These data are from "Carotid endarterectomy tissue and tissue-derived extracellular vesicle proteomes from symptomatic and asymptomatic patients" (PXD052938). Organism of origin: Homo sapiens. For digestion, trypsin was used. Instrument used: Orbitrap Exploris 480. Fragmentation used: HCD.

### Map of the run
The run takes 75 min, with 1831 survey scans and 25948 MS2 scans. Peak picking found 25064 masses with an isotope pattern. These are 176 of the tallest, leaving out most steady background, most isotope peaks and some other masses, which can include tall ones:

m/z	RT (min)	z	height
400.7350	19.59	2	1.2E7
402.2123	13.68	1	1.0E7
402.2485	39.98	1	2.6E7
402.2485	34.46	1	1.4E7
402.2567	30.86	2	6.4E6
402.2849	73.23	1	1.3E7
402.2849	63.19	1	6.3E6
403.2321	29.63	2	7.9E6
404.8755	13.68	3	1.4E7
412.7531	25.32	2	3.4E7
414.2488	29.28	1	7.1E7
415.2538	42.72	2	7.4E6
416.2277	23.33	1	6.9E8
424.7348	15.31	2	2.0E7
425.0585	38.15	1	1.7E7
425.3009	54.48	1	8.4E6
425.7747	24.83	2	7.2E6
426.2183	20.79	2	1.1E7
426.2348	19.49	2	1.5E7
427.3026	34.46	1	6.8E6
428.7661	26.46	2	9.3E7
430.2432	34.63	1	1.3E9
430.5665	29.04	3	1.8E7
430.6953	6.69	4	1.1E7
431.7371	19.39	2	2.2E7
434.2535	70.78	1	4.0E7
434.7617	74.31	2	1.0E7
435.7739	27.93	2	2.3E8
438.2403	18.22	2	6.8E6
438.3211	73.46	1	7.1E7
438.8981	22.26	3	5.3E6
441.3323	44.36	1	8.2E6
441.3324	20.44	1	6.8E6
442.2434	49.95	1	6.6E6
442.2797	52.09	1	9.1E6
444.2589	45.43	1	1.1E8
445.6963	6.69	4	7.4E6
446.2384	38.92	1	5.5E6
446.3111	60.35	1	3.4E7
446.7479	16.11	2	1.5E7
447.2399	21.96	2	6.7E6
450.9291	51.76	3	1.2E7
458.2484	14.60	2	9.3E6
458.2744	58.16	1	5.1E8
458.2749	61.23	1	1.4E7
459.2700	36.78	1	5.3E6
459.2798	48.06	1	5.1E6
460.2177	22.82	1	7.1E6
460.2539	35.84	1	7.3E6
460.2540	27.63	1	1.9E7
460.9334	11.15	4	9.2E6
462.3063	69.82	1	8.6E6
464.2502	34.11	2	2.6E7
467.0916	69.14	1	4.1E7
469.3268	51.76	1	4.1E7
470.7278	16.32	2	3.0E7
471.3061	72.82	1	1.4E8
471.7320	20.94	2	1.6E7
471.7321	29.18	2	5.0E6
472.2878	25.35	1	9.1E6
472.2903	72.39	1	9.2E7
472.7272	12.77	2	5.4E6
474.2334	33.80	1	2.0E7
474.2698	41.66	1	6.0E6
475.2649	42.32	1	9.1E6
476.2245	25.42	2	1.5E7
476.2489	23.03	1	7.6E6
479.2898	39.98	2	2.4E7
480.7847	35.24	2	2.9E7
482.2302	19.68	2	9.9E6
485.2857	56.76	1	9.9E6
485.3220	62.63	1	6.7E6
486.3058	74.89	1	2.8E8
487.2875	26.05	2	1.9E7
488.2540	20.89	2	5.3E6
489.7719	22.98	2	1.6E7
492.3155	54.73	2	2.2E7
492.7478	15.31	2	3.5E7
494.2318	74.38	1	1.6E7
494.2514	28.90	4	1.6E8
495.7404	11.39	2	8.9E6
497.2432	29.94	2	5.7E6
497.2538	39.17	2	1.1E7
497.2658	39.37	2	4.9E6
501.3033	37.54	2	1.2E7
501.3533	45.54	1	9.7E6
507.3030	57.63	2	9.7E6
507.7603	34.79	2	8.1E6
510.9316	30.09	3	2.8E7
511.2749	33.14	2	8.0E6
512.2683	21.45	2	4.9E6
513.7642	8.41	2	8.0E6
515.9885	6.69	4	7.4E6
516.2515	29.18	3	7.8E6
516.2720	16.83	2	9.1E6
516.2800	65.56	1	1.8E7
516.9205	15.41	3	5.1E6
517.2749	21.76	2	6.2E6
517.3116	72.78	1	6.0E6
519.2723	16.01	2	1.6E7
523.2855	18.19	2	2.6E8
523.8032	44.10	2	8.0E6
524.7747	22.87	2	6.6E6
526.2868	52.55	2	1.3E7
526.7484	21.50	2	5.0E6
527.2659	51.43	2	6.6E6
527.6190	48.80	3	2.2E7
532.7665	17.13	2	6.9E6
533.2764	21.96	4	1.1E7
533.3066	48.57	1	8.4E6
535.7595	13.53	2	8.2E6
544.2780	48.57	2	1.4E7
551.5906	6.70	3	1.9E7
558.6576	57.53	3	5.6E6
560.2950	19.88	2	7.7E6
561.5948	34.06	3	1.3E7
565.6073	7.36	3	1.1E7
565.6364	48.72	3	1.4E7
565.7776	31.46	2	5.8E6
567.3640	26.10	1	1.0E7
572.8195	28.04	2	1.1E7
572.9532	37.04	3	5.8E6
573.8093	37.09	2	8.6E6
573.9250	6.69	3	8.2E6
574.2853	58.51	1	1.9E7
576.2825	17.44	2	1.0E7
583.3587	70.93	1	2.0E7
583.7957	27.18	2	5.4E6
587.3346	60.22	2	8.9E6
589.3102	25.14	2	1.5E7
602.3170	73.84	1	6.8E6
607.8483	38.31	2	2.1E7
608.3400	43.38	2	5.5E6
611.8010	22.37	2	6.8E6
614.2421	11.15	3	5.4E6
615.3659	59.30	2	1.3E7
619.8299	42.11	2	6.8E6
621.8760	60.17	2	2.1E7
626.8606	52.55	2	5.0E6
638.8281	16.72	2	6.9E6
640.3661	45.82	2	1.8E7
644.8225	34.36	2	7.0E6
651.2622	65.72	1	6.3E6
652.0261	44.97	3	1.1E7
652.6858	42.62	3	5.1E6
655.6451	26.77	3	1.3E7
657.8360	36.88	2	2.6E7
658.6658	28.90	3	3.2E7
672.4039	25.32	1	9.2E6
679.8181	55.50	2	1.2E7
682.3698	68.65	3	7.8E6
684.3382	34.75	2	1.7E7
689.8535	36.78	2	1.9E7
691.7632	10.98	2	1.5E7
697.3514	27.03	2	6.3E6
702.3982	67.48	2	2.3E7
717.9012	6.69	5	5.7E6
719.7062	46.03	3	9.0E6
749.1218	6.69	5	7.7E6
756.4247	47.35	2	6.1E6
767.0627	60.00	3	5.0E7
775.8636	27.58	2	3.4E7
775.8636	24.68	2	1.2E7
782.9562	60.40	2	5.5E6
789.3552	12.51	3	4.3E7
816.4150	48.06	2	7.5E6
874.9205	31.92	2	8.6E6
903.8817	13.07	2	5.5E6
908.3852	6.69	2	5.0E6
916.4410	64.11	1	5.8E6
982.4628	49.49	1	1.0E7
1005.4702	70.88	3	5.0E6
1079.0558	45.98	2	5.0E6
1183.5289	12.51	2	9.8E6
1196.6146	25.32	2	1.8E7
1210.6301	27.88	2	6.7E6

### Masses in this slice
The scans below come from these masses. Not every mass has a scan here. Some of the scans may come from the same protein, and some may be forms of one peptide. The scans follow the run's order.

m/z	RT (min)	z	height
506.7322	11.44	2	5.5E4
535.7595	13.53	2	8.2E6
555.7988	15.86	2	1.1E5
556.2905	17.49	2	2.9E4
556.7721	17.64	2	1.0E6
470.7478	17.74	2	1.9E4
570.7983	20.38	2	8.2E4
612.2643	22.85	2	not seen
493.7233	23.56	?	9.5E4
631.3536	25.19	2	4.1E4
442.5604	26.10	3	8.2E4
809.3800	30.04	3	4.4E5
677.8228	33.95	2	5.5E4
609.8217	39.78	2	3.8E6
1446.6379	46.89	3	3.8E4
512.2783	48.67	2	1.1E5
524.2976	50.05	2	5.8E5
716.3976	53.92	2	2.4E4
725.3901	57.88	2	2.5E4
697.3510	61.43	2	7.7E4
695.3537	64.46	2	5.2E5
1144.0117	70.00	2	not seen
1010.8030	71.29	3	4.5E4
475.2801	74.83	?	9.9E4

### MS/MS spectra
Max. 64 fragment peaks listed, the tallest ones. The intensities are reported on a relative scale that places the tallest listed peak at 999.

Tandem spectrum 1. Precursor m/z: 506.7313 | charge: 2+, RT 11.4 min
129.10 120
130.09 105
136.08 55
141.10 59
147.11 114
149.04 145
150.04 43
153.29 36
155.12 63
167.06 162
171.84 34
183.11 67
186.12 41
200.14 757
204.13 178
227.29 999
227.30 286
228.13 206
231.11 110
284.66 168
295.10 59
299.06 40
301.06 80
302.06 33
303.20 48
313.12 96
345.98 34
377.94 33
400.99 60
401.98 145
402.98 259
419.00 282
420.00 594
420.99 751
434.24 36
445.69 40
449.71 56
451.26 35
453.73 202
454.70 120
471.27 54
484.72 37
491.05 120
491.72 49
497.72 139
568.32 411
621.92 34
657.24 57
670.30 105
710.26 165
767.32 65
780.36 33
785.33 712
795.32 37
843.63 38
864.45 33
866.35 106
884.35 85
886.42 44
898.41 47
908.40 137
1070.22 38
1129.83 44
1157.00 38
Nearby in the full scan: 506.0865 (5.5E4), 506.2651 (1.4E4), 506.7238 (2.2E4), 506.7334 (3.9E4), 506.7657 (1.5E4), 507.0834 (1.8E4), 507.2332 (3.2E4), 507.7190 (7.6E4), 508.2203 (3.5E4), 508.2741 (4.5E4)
Plausible peptides:
* NIDSEEVGK and a sodium ion in place of a proton (+21.982 Da), position not fixed by the fragments (90%)
Protein: Collagen alpha-3(VI) chain (COL6A3, P12111)
What each peak is: 129.10 y1-H2O, 130.09 y1-NH3, 147.11 y1, 186.12 y2-H2O, 200.14 a2, 204.13 y2, 228.13 b2, 303.20 y3, 449.71 y8(2+), 497.72 parent-H2O(2+), 670.30 y6, 710.26 b6, 767.32 y7-H2O, 785.33 y7, 866.35 b8, 898.41 y8

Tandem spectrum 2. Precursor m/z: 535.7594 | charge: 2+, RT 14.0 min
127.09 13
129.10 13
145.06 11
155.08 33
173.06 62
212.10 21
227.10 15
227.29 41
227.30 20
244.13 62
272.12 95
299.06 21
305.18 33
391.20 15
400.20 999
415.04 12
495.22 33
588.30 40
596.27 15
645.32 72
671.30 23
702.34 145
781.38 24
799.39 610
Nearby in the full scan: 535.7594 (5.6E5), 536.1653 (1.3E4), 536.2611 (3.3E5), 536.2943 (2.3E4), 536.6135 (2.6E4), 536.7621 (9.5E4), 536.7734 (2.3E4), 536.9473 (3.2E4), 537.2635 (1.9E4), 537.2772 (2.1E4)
Plausible peptides:
* DGVPGGPGETGK (99%)
Protein: Collagen alpha-3(VI) chain (COL6A3, P12111)
What each peak is: 127.09 internal PG-CO, 129.10 y1-H2O, 145.06 a2, 155.08 internal PG, 173.06 b2, 212.10 internal PGG, 244.13 a3, 272.12 b3, 305.18 y3, 391.20 y9-H2O(2+), 400.20 y9(2+), 495.22 internal PGGPGE, 588.30 y6, 645.32 y7, 702.34 y8, 781.38 y9-H2O, 799.39 y9

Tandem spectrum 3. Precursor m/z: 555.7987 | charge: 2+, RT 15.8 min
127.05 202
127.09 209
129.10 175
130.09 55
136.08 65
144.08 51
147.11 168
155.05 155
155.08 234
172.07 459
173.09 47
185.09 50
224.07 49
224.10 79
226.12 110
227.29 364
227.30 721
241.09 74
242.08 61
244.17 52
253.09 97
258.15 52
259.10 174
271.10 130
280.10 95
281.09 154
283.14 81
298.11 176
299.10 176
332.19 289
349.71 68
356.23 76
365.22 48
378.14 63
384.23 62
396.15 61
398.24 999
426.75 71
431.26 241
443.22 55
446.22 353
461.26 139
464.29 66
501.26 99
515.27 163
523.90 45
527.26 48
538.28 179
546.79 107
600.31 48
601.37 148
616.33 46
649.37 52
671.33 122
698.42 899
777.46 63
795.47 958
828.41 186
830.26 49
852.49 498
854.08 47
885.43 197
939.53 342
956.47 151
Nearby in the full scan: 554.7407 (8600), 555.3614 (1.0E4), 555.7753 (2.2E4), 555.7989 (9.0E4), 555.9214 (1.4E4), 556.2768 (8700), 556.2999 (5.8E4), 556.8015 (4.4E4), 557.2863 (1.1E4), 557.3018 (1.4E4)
Plausible peptides:
* GNSGPPGIVGQK (99%)
Protein: Collagen alpha-3(VI) chain (COL6A3, P12111)
What each peak is: 127.09 internal GP-CO, 129.10 y1-H2O, 130.09 y1-NH3, 144.08 a2, 147.11 y1, 155.05 b2-NH3, 155.08 internal GP, 172.07 b2, 241.09 b3-H2O, 242.08 b3-NH3, 258.15 y2-NH3, 259.10 b3, 298.11 b4-H2O, 299.10 b4-NH3, 332.19 y3, 349.71 y7(2+), 365.22 internal PPGI, 396.15 b5-NH3, 398.24 y8(2+), 426.75 y9(2+), 431.26 y4, 461.26 y10-H2O(2+), 464.29 internal PPGIV, 546.79 parent-H2O(2+), 601.37 y6, 698.42 y7, 795.47 y8, 852.49 y9, 939.53 y10

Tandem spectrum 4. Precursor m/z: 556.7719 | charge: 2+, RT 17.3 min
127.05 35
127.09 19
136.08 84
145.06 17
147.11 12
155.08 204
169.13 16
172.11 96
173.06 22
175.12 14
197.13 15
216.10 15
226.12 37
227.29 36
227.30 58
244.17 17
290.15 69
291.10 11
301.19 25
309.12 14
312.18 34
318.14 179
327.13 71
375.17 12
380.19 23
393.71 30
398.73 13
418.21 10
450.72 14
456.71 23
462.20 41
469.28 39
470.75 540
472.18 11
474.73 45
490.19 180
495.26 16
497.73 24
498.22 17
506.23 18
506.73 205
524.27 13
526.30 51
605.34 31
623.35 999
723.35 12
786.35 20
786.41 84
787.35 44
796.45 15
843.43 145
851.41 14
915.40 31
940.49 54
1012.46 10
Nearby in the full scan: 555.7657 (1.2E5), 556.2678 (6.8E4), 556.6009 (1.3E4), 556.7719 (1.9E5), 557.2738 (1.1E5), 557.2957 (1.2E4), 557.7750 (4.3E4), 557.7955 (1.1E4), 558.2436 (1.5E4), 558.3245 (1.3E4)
Plausible peptides:
* GDPGYPGPAGPK (99%)
Protein: Collagen alpha-3(VI) chain (COL6A3, P12111)
What each peak is: 127.09 internal PG-CO, 136.08 Y immonium, 145.06 a2, 147.11 y1, 155.08 internal PG, 173.06 b2, 226.12 internal GPA, 244.17 y2, 301.19 y3, 309.12 b4-H2O, 312.18 y7(2+), 318.14 internal PGY, 327.13 b4, 375.17 internal GYPG, 380.19 internal PGPAG, 393.71 y8(2+), 462.20 a5, 469.28 y5, 470.75 y10(2+), 472.18 b5-H2O, 490.19 b5, 526.30 y6, 623.35 y7, 786.41 y8, 843.43 y9, 940.49 y10

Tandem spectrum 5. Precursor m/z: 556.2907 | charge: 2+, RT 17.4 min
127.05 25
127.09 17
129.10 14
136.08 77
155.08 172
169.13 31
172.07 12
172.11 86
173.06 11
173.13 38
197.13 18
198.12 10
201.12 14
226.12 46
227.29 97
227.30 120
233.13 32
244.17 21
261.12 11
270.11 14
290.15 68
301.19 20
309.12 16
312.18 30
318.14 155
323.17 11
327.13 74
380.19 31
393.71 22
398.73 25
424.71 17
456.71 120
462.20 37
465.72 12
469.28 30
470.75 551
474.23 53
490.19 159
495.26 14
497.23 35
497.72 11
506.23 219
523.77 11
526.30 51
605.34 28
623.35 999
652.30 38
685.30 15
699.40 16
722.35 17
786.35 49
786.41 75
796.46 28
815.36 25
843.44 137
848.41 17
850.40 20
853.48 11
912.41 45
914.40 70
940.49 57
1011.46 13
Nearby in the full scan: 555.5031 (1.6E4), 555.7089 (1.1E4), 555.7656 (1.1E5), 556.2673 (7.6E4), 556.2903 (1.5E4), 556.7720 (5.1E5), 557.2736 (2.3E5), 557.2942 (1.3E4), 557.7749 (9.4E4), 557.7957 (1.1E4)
Plausible peptides: none found

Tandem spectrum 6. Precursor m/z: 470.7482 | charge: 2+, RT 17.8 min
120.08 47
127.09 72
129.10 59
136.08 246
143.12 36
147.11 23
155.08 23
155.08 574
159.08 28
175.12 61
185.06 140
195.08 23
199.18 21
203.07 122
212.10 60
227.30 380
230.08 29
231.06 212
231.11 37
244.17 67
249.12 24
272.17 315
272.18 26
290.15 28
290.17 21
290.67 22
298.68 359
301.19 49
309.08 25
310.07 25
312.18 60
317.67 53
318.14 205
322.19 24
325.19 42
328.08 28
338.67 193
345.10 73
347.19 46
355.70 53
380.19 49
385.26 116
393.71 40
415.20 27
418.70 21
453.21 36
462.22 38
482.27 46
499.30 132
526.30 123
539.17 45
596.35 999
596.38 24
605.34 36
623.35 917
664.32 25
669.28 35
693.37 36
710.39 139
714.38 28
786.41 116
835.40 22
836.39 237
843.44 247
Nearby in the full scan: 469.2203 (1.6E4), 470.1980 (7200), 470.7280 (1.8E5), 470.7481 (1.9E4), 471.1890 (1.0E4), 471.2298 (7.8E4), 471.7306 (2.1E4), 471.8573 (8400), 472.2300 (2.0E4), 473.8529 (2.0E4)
Relative to scan 4, this peptide measures about 172.05 Da lighter. The peaks in common include that scan's y2, y3, y6, y7, y7(2+), y8, y8(2+) and y9. Moved by the same mass: that scan's b4 to 155.08 (b2 here), b5 to 318.14 (b3 here).
Plausible peptides:
* PGYPGPAGPK (99%)
Protein: Collagen alpha-3(VI) chain (COL6A3, P12111)
What each peak is: 127.09 a2, 129.10 y1-H2O, 136.08 Y immonium, 147.11 y1, 155.08 b2, 244.17 y2, 290.15 a3, 301.19 y3, 312.18 y7(2+), 318.14 b3, 380.19 internal PGPAG, 393.71 y8(2+), 415.20 b4, 526.30 y6, 623.35 y7, 786.41 y8, 843.44 y9

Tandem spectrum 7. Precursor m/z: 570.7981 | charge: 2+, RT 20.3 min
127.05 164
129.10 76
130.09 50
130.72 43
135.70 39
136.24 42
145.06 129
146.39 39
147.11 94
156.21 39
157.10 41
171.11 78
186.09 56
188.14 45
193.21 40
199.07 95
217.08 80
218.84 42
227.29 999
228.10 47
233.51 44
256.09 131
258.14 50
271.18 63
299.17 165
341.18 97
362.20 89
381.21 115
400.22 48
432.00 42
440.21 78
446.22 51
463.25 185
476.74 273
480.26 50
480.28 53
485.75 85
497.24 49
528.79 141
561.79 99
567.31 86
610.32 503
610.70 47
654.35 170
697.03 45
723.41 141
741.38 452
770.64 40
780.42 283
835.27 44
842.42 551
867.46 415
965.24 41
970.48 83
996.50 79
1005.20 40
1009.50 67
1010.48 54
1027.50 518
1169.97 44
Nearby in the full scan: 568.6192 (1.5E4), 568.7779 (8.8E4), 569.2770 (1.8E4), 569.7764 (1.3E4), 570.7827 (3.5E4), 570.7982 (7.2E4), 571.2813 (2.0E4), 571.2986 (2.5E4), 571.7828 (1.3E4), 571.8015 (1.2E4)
Plausible peptides:
* IGQTSSSVSFK (99%)
Protein: Integrin alpha-2 (ITGA2, P17301)
What each peak is: 129.10 y1-H2O, 130.09 y1-NH3, 147.11 y1, 171.11 b2, 186.09 internal GQ, 271.18 a3, 299.17 b3, 381.21 y3, 400.22 b4, 463.25 y4-NH3, 476.74 y9-H2O(2+), 480.28 y4, 485.75 y9(2+), 561.79 parent-H2O(2+), 567.31 y5, 654.35 y6, 741.38 y7, 842.42 y8, 970.48 y9, 1009.50 y10-H2O, 1010.48 y10-NH3, 1027.50 y10
Another precursor seems to contribute: GSESGIFTNTK, 2+, precursor 570.78. Ions: 145.06 b2, 362.20 y3, 610.32 y5, 723.41 y6, 780.42 y7, 867.46 y8, 996.50 y9

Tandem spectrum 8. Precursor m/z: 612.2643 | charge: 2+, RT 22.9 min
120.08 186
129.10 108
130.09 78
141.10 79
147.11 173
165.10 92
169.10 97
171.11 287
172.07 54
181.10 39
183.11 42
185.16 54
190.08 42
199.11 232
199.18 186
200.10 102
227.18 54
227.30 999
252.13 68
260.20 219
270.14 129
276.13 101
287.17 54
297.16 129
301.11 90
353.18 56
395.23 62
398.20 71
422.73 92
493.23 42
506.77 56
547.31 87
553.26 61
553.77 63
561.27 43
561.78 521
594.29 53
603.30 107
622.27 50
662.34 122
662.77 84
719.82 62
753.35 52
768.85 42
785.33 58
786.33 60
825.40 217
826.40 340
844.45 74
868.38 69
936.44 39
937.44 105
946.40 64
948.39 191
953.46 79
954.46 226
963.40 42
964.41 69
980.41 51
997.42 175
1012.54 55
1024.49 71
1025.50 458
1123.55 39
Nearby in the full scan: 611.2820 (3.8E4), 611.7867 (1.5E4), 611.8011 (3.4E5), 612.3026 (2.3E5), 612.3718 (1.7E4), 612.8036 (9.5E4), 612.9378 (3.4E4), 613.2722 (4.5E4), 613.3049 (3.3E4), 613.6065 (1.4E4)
Plausible peptides:
* FQYYEDSSGK (90%)
Protein: Integrin beta-3 (ITGB3, P05106)
What each peak is: 120.08 F immonium, 129.10 y1-H2O, 130.09 y1-NH3, 147.11 y1, 276.13 b2, 493.23 y5, 622.27 y6, 785.33 y7, 948.39 y8
Another precursor seems to contribute: TPAQYDASELK, 2+, precursor 611.80. Ions: 199.11 b2, 260.20 y2, 270.14 b3, 398.20 b4, 547.31 y5, 662.34 y6, 825.40 y7, 953.46 y8, 963.40 b9, 1024.49 y9

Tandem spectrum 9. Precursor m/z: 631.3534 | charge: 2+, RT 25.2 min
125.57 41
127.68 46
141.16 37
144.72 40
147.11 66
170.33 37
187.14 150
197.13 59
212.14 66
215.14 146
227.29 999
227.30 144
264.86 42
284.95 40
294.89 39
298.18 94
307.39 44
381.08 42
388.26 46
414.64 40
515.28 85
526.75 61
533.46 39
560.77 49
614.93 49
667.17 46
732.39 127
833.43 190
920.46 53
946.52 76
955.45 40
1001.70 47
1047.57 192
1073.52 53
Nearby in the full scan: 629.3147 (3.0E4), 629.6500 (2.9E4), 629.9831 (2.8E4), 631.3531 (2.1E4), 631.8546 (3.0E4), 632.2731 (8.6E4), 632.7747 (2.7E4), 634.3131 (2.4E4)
Plausible peptides:
* ITTLTSEQIQK (99%)
Protein: Collagen alpha-3(VI) chain (COL6A3, P12111)
What each peak is: 147.11 y1, 187.14 a2, 197.13 b2-H2O, 215.14 b2, 298.18 b3-H2O, 388.26 y3, 515.28 y9-H2O(2+), 732.39 y6, 833.43 y7, 946.52 y8, 1047.57 y9

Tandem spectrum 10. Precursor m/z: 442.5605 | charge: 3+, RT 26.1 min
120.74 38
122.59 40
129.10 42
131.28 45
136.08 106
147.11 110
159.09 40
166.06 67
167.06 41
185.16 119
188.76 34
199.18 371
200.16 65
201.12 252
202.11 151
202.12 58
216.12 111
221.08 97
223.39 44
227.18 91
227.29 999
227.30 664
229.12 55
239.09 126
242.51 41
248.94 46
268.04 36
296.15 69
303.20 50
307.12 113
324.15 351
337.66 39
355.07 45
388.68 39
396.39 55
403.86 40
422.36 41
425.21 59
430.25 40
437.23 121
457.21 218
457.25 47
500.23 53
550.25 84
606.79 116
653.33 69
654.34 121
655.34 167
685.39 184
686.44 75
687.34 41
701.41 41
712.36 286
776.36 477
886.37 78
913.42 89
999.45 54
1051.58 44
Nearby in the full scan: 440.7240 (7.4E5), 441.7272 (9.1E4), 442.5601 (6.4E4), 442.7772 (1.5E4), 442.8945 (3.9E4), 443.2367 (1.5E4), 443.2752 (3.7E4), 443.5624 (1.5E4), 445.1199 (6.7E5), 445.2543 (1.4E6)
Plausible peptides:
* LLWHPVM[Oxidation]NGDK (99%)
Protein: Myoferlin (MYOF, Q9NZM1)
What each peak is: 129.10 y1-H2O, 147.11 y1, 159.09 W immonium, 199.18 a2, 227.18 b2, 388.68 y7(2+), 425.21 y8-CH4SO(2+), 437.23 internal LWH, 457.21 y8(2+), 550.25 y9(2+), 606.79 y10(2+), 712.36 y7-CH4SO, 776.36 y7, 913.42 y8

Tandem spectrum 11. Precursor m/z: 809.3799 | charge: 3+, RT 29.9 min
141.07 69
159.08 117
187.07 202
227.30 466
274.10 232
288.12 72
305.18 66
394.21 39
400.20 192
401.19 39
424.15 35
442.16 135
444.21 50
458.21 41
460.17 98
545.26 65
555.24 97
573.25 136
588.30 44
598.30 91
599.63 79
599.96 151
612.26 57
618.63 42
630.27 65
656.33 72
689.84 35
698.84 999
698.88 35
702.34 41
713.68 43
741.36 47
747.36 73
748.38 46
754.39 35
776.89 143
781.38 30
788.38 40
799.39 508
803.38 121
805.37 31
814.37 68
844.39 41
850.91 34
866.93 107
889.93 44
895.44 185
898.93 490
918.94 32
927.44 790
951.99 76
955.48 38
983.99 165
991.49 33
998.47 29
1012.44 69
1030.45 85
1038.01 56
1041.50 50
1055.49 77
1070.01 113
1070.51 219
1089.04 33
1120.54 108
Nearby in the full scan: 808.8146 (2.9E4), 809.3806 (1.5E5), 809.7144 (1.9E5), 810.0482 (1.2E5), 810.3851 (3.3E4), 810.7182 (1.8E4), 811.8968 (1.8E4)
Compared with scan 2, the neutral mass is about 1355.61 Da heavier. Recurring here: scan 2's y3, y6, y8, y9 and y9(2+).
Plausible peptides:
* GETGDLGPM[Oxidation]GVP[Oxidation]GRDGVPGGPGETGK (55%)
* GETGDLGP[Oxidation]MGVP[Oxidation]GRDGVPGGPGETGK (20%)
* other (25%)
Localization is not certain.
Protein: Collagen alpha-3(VI) chain (COL6A3, P12111), if the peptide is right
What each peak is under the best match: 159.08 a2, 187.07 b2, 274.10 internal TGD, 288.12 b3, 305.18 y3, 400.20 y9(2+), 401.19 internal PM[Oxidation]GV, 442.16 b5-H2O, 460.17 b5, 545.26 a6, 555.24 b6-H2O, 573.25 b6, 588.30 y6, 598.30 internal P[Oxidation]GRDGV, 612.26 b7-H2O, 630.27 b7, 689.84 y15-H2O(2+), 698.84 y15(2+), 702.34 y8, 713.68 y23(3+), 747.36 y24(3+), 748.38 y16(2+), 776.89 y17(2+), 781.38 y9-H2O, 799.39 y9, 803.38 parent-H2O(3+), 805.37 b17-H2O(2+), 814.37 b17(2+), 866.93 y19-CH4SO(2+), 889.93 y19-H2O(2+), 895.44 y20-CH4SO(2+), 898.93 y19(2+), 927.44 y20(2+), 951.99 y21-CH4SO(2+), 955.48 y11, 983.99 y21(2+), 1012.44 b11-H2O, 1030.45 b11, 1038.01 y23-CH4SO(2+), 1041.50 y22(2+), 1070.01 y23(2+), 1070.51 y12, 1120.54 y24(2+)

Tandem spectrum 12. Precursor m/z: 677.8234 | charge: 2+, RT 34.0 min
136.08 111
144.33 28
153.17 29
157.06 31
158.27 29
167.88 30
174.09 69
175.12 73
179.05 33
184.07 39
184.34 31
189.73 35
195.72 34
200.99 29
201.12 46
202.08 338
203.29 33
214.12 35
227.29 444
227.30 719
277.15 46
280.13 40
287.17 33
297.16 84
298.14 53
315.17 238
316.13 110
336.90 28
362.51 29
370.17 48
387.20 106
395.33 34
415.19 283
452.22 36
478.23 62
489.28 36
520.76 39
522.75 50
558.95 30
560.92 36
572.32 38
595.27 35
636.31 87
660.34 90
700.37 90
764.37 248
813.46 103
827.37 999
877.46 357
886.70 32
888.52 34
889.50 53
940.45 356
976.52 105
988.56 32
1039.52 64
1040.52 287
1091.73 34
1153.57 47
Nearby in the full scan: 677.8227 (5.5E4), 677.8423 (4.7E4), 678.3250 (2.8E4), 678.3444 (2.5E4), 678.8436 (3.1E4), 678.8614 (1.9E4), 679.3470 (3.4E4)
Plausible peptides:
* NSNVIPYDYNR (99%)
Protein: Receptor-type tyrosine-protein phosphatase C (PTPRC, P08575)
What each peak is: 136.08 Y immonium, 174.09 a2, 175.12 y1, 184.07 b2-H2O, 202.08 b2, 316.13 b3, 387.20 a4, 415.19 b4, 452.22 y3, 827.37 y6, 940.45 y7, 1039.52 y8, 1153.57 y9
Another precursor seems to contribute: NSLYLQM[Oxidation]NSLR, 2+, precursor 677.84. Ions: 315.17 b3, 478.23 b4, 489.28 y4, 636.31 y5, 764.37 y6, 877.46 y7, 1040.52 y8

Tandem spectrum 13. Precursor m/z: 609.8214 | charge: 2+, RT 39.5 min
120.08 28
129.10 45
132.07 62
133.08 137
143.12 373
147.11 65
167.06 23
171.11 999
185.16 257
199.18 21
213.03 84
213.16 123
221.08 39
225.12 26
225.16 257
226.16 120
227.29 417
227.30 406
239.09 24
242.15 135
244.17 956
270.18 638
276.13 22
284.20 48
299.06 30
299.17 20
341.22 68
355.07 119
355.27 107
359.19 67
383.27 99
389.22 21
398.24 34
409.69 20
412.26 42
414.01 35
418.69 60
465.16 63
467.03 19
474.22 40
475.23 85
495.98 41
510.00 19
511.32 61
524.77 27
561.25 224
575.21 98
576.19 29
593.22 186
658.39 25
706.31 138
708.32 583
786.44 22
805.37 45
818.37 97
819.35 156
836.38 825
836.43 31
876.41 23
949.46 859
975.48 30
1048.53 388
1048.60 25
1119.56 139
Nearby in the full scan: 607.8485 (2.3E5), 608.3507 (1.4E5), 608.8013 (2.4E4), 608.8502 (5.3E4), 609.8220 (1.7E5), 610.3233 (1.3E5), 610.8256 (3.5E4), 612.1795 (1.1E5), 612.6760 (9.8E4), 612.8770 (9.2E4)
Plausible peptides:
* VAVIQFSDDPK (99%)
Protein: Collagen alpha-3(VI) chain (COL6A3, P12111)
What each peak is: 120.08 F immonium, 129.10 y1-H2O, 143.12 a2, 147.11 y1, 171.11 b2, 185.16 internal VI-CO, 213.16 internal VI, 226.16 y2-H2O, 242.15 internal IQ, 244.17 y2, 270.18 b3, 276.13 internal QF, 284.20 internal AVI, 341.22 internal VIQ, 355.27 a4, 359.19 y3, 383.27 b4, 389.22 internal IQF, 409.69 y7-H2O(2+), 412.26 internal AVIQ, 418.69 y7(2+), 465.16 internal FSDD, 474.22 y4, 475.23 y8(2+), 511.32 b5, 524.77 y9(2+), 561.25 y5, 658.39 b6, 708.32 y6, 818.37 y7-H2O, 819.35 y7-NH3, 836.38 y7, 949.46 y8, 975.48 b9, 1048.53 y9, 1119.56 y10

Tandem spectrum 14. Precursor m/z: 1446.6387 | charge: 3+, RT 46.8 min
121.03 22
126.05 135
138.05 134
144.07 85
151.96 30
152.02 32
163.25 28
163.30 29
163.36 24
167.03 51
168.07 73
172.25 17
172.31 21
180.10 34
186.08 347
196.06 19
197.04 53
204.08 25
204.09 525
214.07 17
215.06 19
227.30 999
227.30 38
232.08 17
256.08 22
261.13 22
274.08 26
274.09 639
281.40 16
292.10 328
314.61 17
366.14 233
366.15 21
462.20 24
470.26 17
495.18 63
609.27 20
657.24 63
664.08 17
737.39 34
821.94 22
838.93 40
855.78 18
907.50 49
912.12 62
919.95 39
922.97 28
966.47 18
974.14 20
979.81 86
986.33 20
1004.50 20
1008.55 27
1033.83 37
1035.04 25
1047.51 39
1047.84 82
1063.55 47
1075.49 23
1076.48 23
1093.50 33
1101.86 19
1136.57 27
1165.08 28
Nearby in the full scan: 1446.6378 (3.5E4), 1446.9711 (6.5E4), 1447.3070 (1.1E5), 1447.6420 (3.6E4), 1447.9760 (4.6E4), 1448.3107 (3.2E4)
Plausible peptides: no confident match

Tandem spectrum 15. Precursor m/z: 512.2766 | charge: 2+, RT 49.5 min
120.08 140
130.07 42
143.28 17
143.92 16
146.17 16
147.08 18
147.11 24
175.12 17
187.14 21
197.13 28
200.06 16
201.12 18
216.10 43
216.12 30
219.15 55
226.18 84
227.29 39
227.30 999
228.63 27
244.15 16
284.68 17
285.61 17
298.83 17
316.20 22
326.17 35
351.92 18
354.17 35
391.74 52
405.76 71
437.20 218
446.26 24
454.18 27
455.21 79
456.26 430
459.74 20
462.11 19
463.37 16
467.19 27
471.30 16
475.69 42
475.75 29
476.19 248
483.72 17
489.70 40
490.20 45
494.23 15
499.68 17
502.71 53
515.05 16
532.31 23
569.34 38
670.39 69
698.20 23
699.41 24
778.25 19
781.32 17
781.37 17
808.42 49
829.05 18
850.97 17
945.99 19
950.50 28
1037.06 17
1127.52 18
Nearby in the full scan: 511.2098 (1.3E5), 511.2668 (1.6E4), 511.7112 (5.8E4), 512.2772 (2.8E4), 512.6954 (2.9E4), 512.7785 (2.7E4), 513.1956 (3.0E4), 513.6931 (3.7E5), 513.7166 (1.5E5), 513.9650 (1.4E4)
Plausible peptides:
* [Gln->pyro-Glu]-QEITLPPSR (95%)
Protein: Cell surface glycoprotein MUC18 (MCAM, P43121)
What each peak is: 175.12 y1, 228.63 y4(2+), 326.17 a3, 354.17 b3, 437.20 b4-H2O, 455.21 b4, 456.26 y4, 569.34 y5, 670.39 y6

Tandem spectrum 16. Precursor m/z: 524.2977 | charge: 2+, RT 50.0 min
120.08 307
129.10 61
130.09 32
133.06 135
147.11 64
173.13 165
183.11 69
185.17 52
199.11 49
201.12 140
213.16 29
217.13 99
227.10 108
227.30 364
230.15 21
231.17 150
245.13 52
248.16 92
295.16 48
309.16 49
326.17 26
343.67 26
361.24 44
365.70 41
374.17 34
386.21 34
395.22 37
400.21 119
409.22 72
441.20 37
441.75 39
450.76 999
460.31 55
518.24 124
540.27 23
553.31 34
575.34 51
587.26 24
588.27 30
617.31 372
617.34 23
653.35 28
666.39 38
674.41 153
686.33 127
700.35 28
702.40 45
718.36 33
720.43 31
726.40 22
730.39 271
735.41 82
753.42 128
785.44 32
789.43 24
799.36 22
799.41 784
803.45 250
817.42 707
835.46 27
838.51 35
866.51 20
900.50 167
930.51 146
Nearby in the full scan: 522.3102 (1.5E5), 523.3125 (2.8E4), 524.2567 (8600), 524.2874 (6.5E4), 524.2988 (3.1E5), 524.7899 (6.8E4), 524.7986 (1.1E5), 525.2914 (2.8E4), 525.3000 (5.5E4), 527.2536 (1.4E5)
Plausible peptides:
* M[Oxidation]RDVVLSIV (98%)
Protein: Collagen alpha-3(VI) chain (COL6A3, P12111)
What each peak is: 213.16 y2-H2O, 231.17 y2, 309.16 b5(2+), 365.70 b6(2+), 400.21 b7-H2O(2+), 409.22 b7(2+), 518.24 b4, 553.31 b5-CH4SO, 617.31 b5, 666.39 b6-CH4SO, 702.40 a6, 730.39 b6, 753.42 b7-CH4SO, 789.43 a7, 799.41 b7-H2O, 817.42 b7, 866.51 b8-CH4SO, 930.51 b8

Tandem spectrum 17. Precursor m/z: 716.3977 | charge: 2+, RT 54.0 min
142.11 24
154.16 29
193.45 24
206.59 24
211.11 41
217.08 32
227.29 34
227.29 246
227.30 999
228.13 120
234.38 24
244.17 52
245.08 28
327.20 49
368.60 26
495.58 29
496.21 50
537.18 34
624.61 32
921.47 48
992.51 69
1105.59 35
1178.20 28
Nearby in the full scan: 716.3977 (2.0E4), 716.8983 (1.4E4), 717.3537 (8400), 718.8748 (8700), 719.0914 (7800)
Plausible peptides:
* VQVLAAQLLSDM[Oxidation]K (90%)
Protein: MTOR-associated protein MEAK7 (MEAK7, Q6P9B6)
What each peak is: 211.11 b2-NH3, 228.13 b2, 327.20 b3, 496.21 y4, 921.47 y8, 992.51 y9, 1105.59 y10

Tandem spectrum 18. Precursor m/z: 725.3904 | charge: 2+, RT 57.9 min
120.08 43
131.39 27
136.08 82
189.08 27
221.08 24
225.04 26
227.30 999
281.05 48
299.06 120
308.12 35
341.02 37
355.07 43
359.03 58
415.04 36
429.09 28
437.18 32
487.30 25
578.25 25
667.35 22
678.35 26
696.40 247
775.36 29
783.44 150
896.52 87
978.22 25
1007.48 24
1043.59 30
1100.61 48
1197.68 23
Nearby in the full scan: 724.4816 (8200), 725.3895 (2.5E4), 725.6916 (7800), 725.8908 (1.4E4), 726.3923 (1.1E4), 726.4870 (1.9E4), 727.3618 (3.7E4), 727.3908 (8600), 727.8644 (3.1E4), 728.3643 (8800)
Plausible peptides:
* VSYGFLSPPQLNK (90%)
Protein: Ectonucleotide pyrophosphatase/phosphodiesterase family member 1 (ENPP1, P22413)
What each peak is: 120.08 F immonium, 136.08 Y immonium, 308.12 internal SYG, 667.35 b6, 696.40 y6, 783.44 y7, 896.52 y8, 1043.59 y9, 1100.61 y10

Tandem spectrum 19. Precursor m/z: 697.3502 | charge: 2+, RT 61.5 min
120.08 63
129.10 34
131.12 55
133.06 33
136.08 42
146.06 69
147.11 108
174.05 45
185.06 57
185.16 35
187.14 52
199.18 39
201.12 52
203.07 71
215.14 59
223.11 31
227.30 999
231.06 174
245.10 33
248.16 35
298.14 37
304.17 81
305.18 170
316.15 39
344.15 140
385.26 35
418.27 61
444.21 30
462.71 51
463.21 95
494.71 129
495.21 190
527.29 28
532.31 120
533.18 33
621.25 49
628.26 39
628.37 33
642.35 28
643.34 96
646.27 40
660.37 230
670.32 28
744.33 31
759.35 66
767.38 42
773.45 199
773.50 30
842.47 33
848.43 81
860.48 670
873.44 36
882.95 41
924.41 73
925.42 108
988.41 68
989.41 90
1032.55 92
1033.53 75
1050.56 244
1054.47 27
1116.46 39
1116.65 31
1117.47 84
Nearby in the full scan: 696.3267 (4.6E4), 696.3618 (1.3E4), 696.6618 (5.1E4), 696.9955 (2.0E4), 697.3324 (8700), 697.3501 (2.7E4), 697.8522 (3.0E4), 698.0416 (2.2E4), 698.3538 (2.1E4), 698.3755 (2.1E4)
Plausible peptides:
* DDLW[Trp->Kynurenin]SIQNLGTK (90%)
Protein: Integrin beta-3 (ITGB3, P05106)
What each peak is: 129.10 y1-H2O, 147.11 y1, 201.12 internal SI, 203.07 a2, 231.06 b2, 248.16 y2, 304.17 internal LW[Trp->Kynurenin], 305.18 y3, 316.15 a3, 344.15 b3, 418.27 y4, 532.31 y5, 621.25 b5, 642.35 y6-H2O, 643.34 y6-NH3, 660.37 y6, 773.45 y7, 842.47 y8-H2O, 860.48 y8, 1032.55 y9-H2O, 1033.53 y9-NH3, 1050.56 y9

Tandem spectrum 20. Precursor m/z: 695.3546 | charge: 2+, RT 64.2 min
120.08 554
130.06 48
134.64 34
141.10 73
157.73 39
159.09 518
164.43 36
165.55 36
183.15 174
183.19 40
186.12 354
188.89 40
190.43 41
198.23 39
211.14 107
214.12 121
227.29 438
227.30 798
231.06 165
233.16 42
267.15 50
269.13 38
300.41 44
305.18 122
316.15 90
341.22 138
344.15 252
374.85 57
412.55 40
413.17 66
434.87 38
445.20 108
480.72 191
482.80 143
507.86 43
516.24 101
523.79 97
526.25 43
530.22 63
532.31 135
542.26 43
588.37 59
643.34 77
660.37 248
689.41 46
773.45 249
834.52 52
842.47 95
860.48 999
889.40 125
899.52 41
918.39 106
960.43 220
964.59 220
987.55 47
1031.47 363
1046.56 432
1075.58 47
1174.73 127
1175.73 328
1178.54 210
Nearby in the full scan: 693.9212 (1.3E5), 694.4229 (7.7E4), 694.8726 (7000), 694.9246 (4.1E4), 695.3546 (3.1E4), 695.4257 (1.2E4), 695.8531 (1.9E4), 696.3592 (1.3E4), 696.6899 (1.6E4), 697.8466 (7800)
Compared with scan 19, this peptide measures about 3.99 Da lighter. Shared peaks include scan 19's b2, b3, y3, y5, y6, y7 and y8. Moved by the same mass: scan 19's y9 to 1046.56.
Plausible peptides:
* DDLWSIQNLGTK (99%)
Protein: Integrin beta-3 (ITGB3, P05106)
What each peak is: 159.09 W immonium, 231.06 b2, 305.18 y3, 316.15 a3, 344.15 b3, 523.79 y9(2+), 530.22 b4, 532.31 y5, 643.34 y6-NH3, 660.37 y6, 773.45 y7, 842.47 y8-H2O, 860.48 y8, 1046.56 y9

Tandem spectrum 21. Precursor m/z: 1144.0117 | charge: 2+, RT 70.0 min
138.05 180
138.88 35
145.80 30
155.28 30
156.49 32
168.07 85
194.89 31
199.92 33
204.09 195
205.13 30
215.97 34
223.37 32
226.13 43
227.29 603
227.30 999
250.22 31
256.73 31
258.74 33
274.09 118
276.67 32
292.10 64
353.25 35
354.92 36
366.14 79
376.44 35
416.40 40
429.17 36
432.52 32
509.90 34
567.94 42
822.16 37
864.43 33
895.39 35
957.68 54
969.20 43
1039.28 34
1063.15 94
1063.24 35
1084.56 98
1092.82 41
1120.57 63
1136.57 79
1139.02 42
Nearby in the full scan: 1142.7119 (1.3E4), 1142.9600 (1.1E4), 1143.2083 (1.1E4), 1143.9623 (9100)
Plausible peptides: unidentified

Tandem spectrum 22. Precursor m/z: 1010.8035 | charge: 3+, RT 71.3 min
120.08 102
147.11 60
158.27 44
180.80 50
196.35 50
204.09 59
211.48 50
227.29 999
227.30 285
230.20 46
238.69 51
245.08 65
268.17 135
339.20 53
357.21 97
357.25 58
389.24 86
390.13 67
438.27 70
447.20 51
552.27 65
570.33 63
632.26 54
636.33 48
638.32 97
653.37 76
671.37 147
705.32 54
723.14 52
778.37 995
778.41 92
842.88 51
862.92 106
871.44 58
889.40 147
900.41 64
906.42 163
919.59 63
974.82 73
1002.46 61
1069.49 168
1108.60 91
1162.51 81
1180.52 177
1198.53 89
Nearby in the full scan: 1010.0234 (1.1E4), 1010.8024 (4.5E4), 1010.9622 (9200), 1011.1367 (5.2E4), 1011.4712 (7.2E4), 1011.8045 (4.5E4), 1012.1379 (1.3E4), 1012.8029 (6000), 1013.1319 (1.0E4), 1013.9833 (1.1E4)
Plausible peptides:
* VSVVANTPSGPVEAFDFDEYQPEM[Dioxidation]LEK (40%)
* other (60%)
Protein: Collagen alpha-3(VI) chain (COL6A3, P12111), if the peptide is right
What each peak is: 120.08 F immonium, 147.11 y1, 245.08 internal DE, 268.17 b3-H2O, 357.21 internal SVVA, 389.24 y3, 390.13 internal PEM[Dioxidation], 438.27 b5-H2O, 552.27 y4, 570.33 b6, 632.26 internal PEM[Dioxidation]LE, 653.37 b7-H2O, 671.37 b7, 778.37 y6, 889.40 y7-NH3, 906.42 y7, 1069.49 y8, 1108.60 b12, 1180.52 y20(2+), 1198.53 y9

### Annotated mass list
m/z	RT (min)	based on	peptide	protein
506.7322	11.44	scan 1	NIDSEEVGK plus a sodium ion in place of a proton (+21.982 Da), site not determined	COL6A3
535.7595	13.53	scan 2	DGVPGGPGETGK	COL6A3
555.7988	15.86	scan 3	GNSGPPGIVGQK	COL6A3
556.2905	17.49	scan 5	unknown	-
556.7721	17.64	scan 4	GDPGYPGPAGPK	COL6A3
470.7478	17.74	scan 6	PGYPGPAGPK	COL6A3
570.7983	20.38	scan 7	IGQTSSSVSFK	ITGA2
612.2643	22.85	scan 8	FQYYEDSSGK	ITGB3
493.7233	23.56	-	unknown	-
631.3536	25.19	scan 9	ITTLTSEQIQK	COL6A3
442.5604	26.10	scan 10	LLWHPVM[Oxidation]NGDK	MYOF
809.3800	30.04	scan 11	GETGDLGPM[Oxidation]GVP[Oxidation]GRDGVPGGPGETGK (uncertain)	COL6A3, if the peptide is right
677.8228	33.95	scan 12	NSNVIPYDYNR	PTPRC
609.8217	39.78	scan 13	VAVIQFSDDPK	COL6A3
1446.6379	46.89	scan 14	unknown	-
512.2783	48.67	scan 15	[Gln->pyro-Glu]-QEITLPPSR	MCAM
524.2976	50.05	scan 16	M[Oxidation]RDVVLSIV	COL6A3
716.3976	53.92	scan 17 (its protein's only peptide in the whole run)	VQVLAAQLLSDM[Oxidation]K	MEAK7 (rests on one peptide)
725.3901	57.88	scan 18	VSYGFLSPPQLNK	ENPP1
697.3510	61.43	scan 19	DDLW[Trp->Kynurenin]SIQNLGTK	ITGB3
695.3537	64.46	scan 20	DDLWSIQNLGTK	ITGB3
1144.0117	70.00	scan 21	unknown	-
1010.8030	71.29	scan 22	VSVVANTPSGPVEAFDFDEYQPEM[Dioxidation]LEK (only a guess)	COL6A3, if the peptide is right
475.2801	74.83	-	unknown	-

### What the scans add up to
- Scans 1, 2, 3, 4, 6, 9, 13 and 16: 8 peptides of Collagen alpha-3(VI) chain (COL6A3, P12111). These scans cover residues 1271-1281, 1408-1418, 1780-1788, 2185-2196, 2344-2367 and 2421-2429 of its 3177 residues. Scans 11 and 22 may belong here too.
- Scans 8, 19 and 20: 2 peptides of Integrin beta-3 (ITGB3, P05106). These scans cover residues 152-163 and 693-702 of its 788 residues.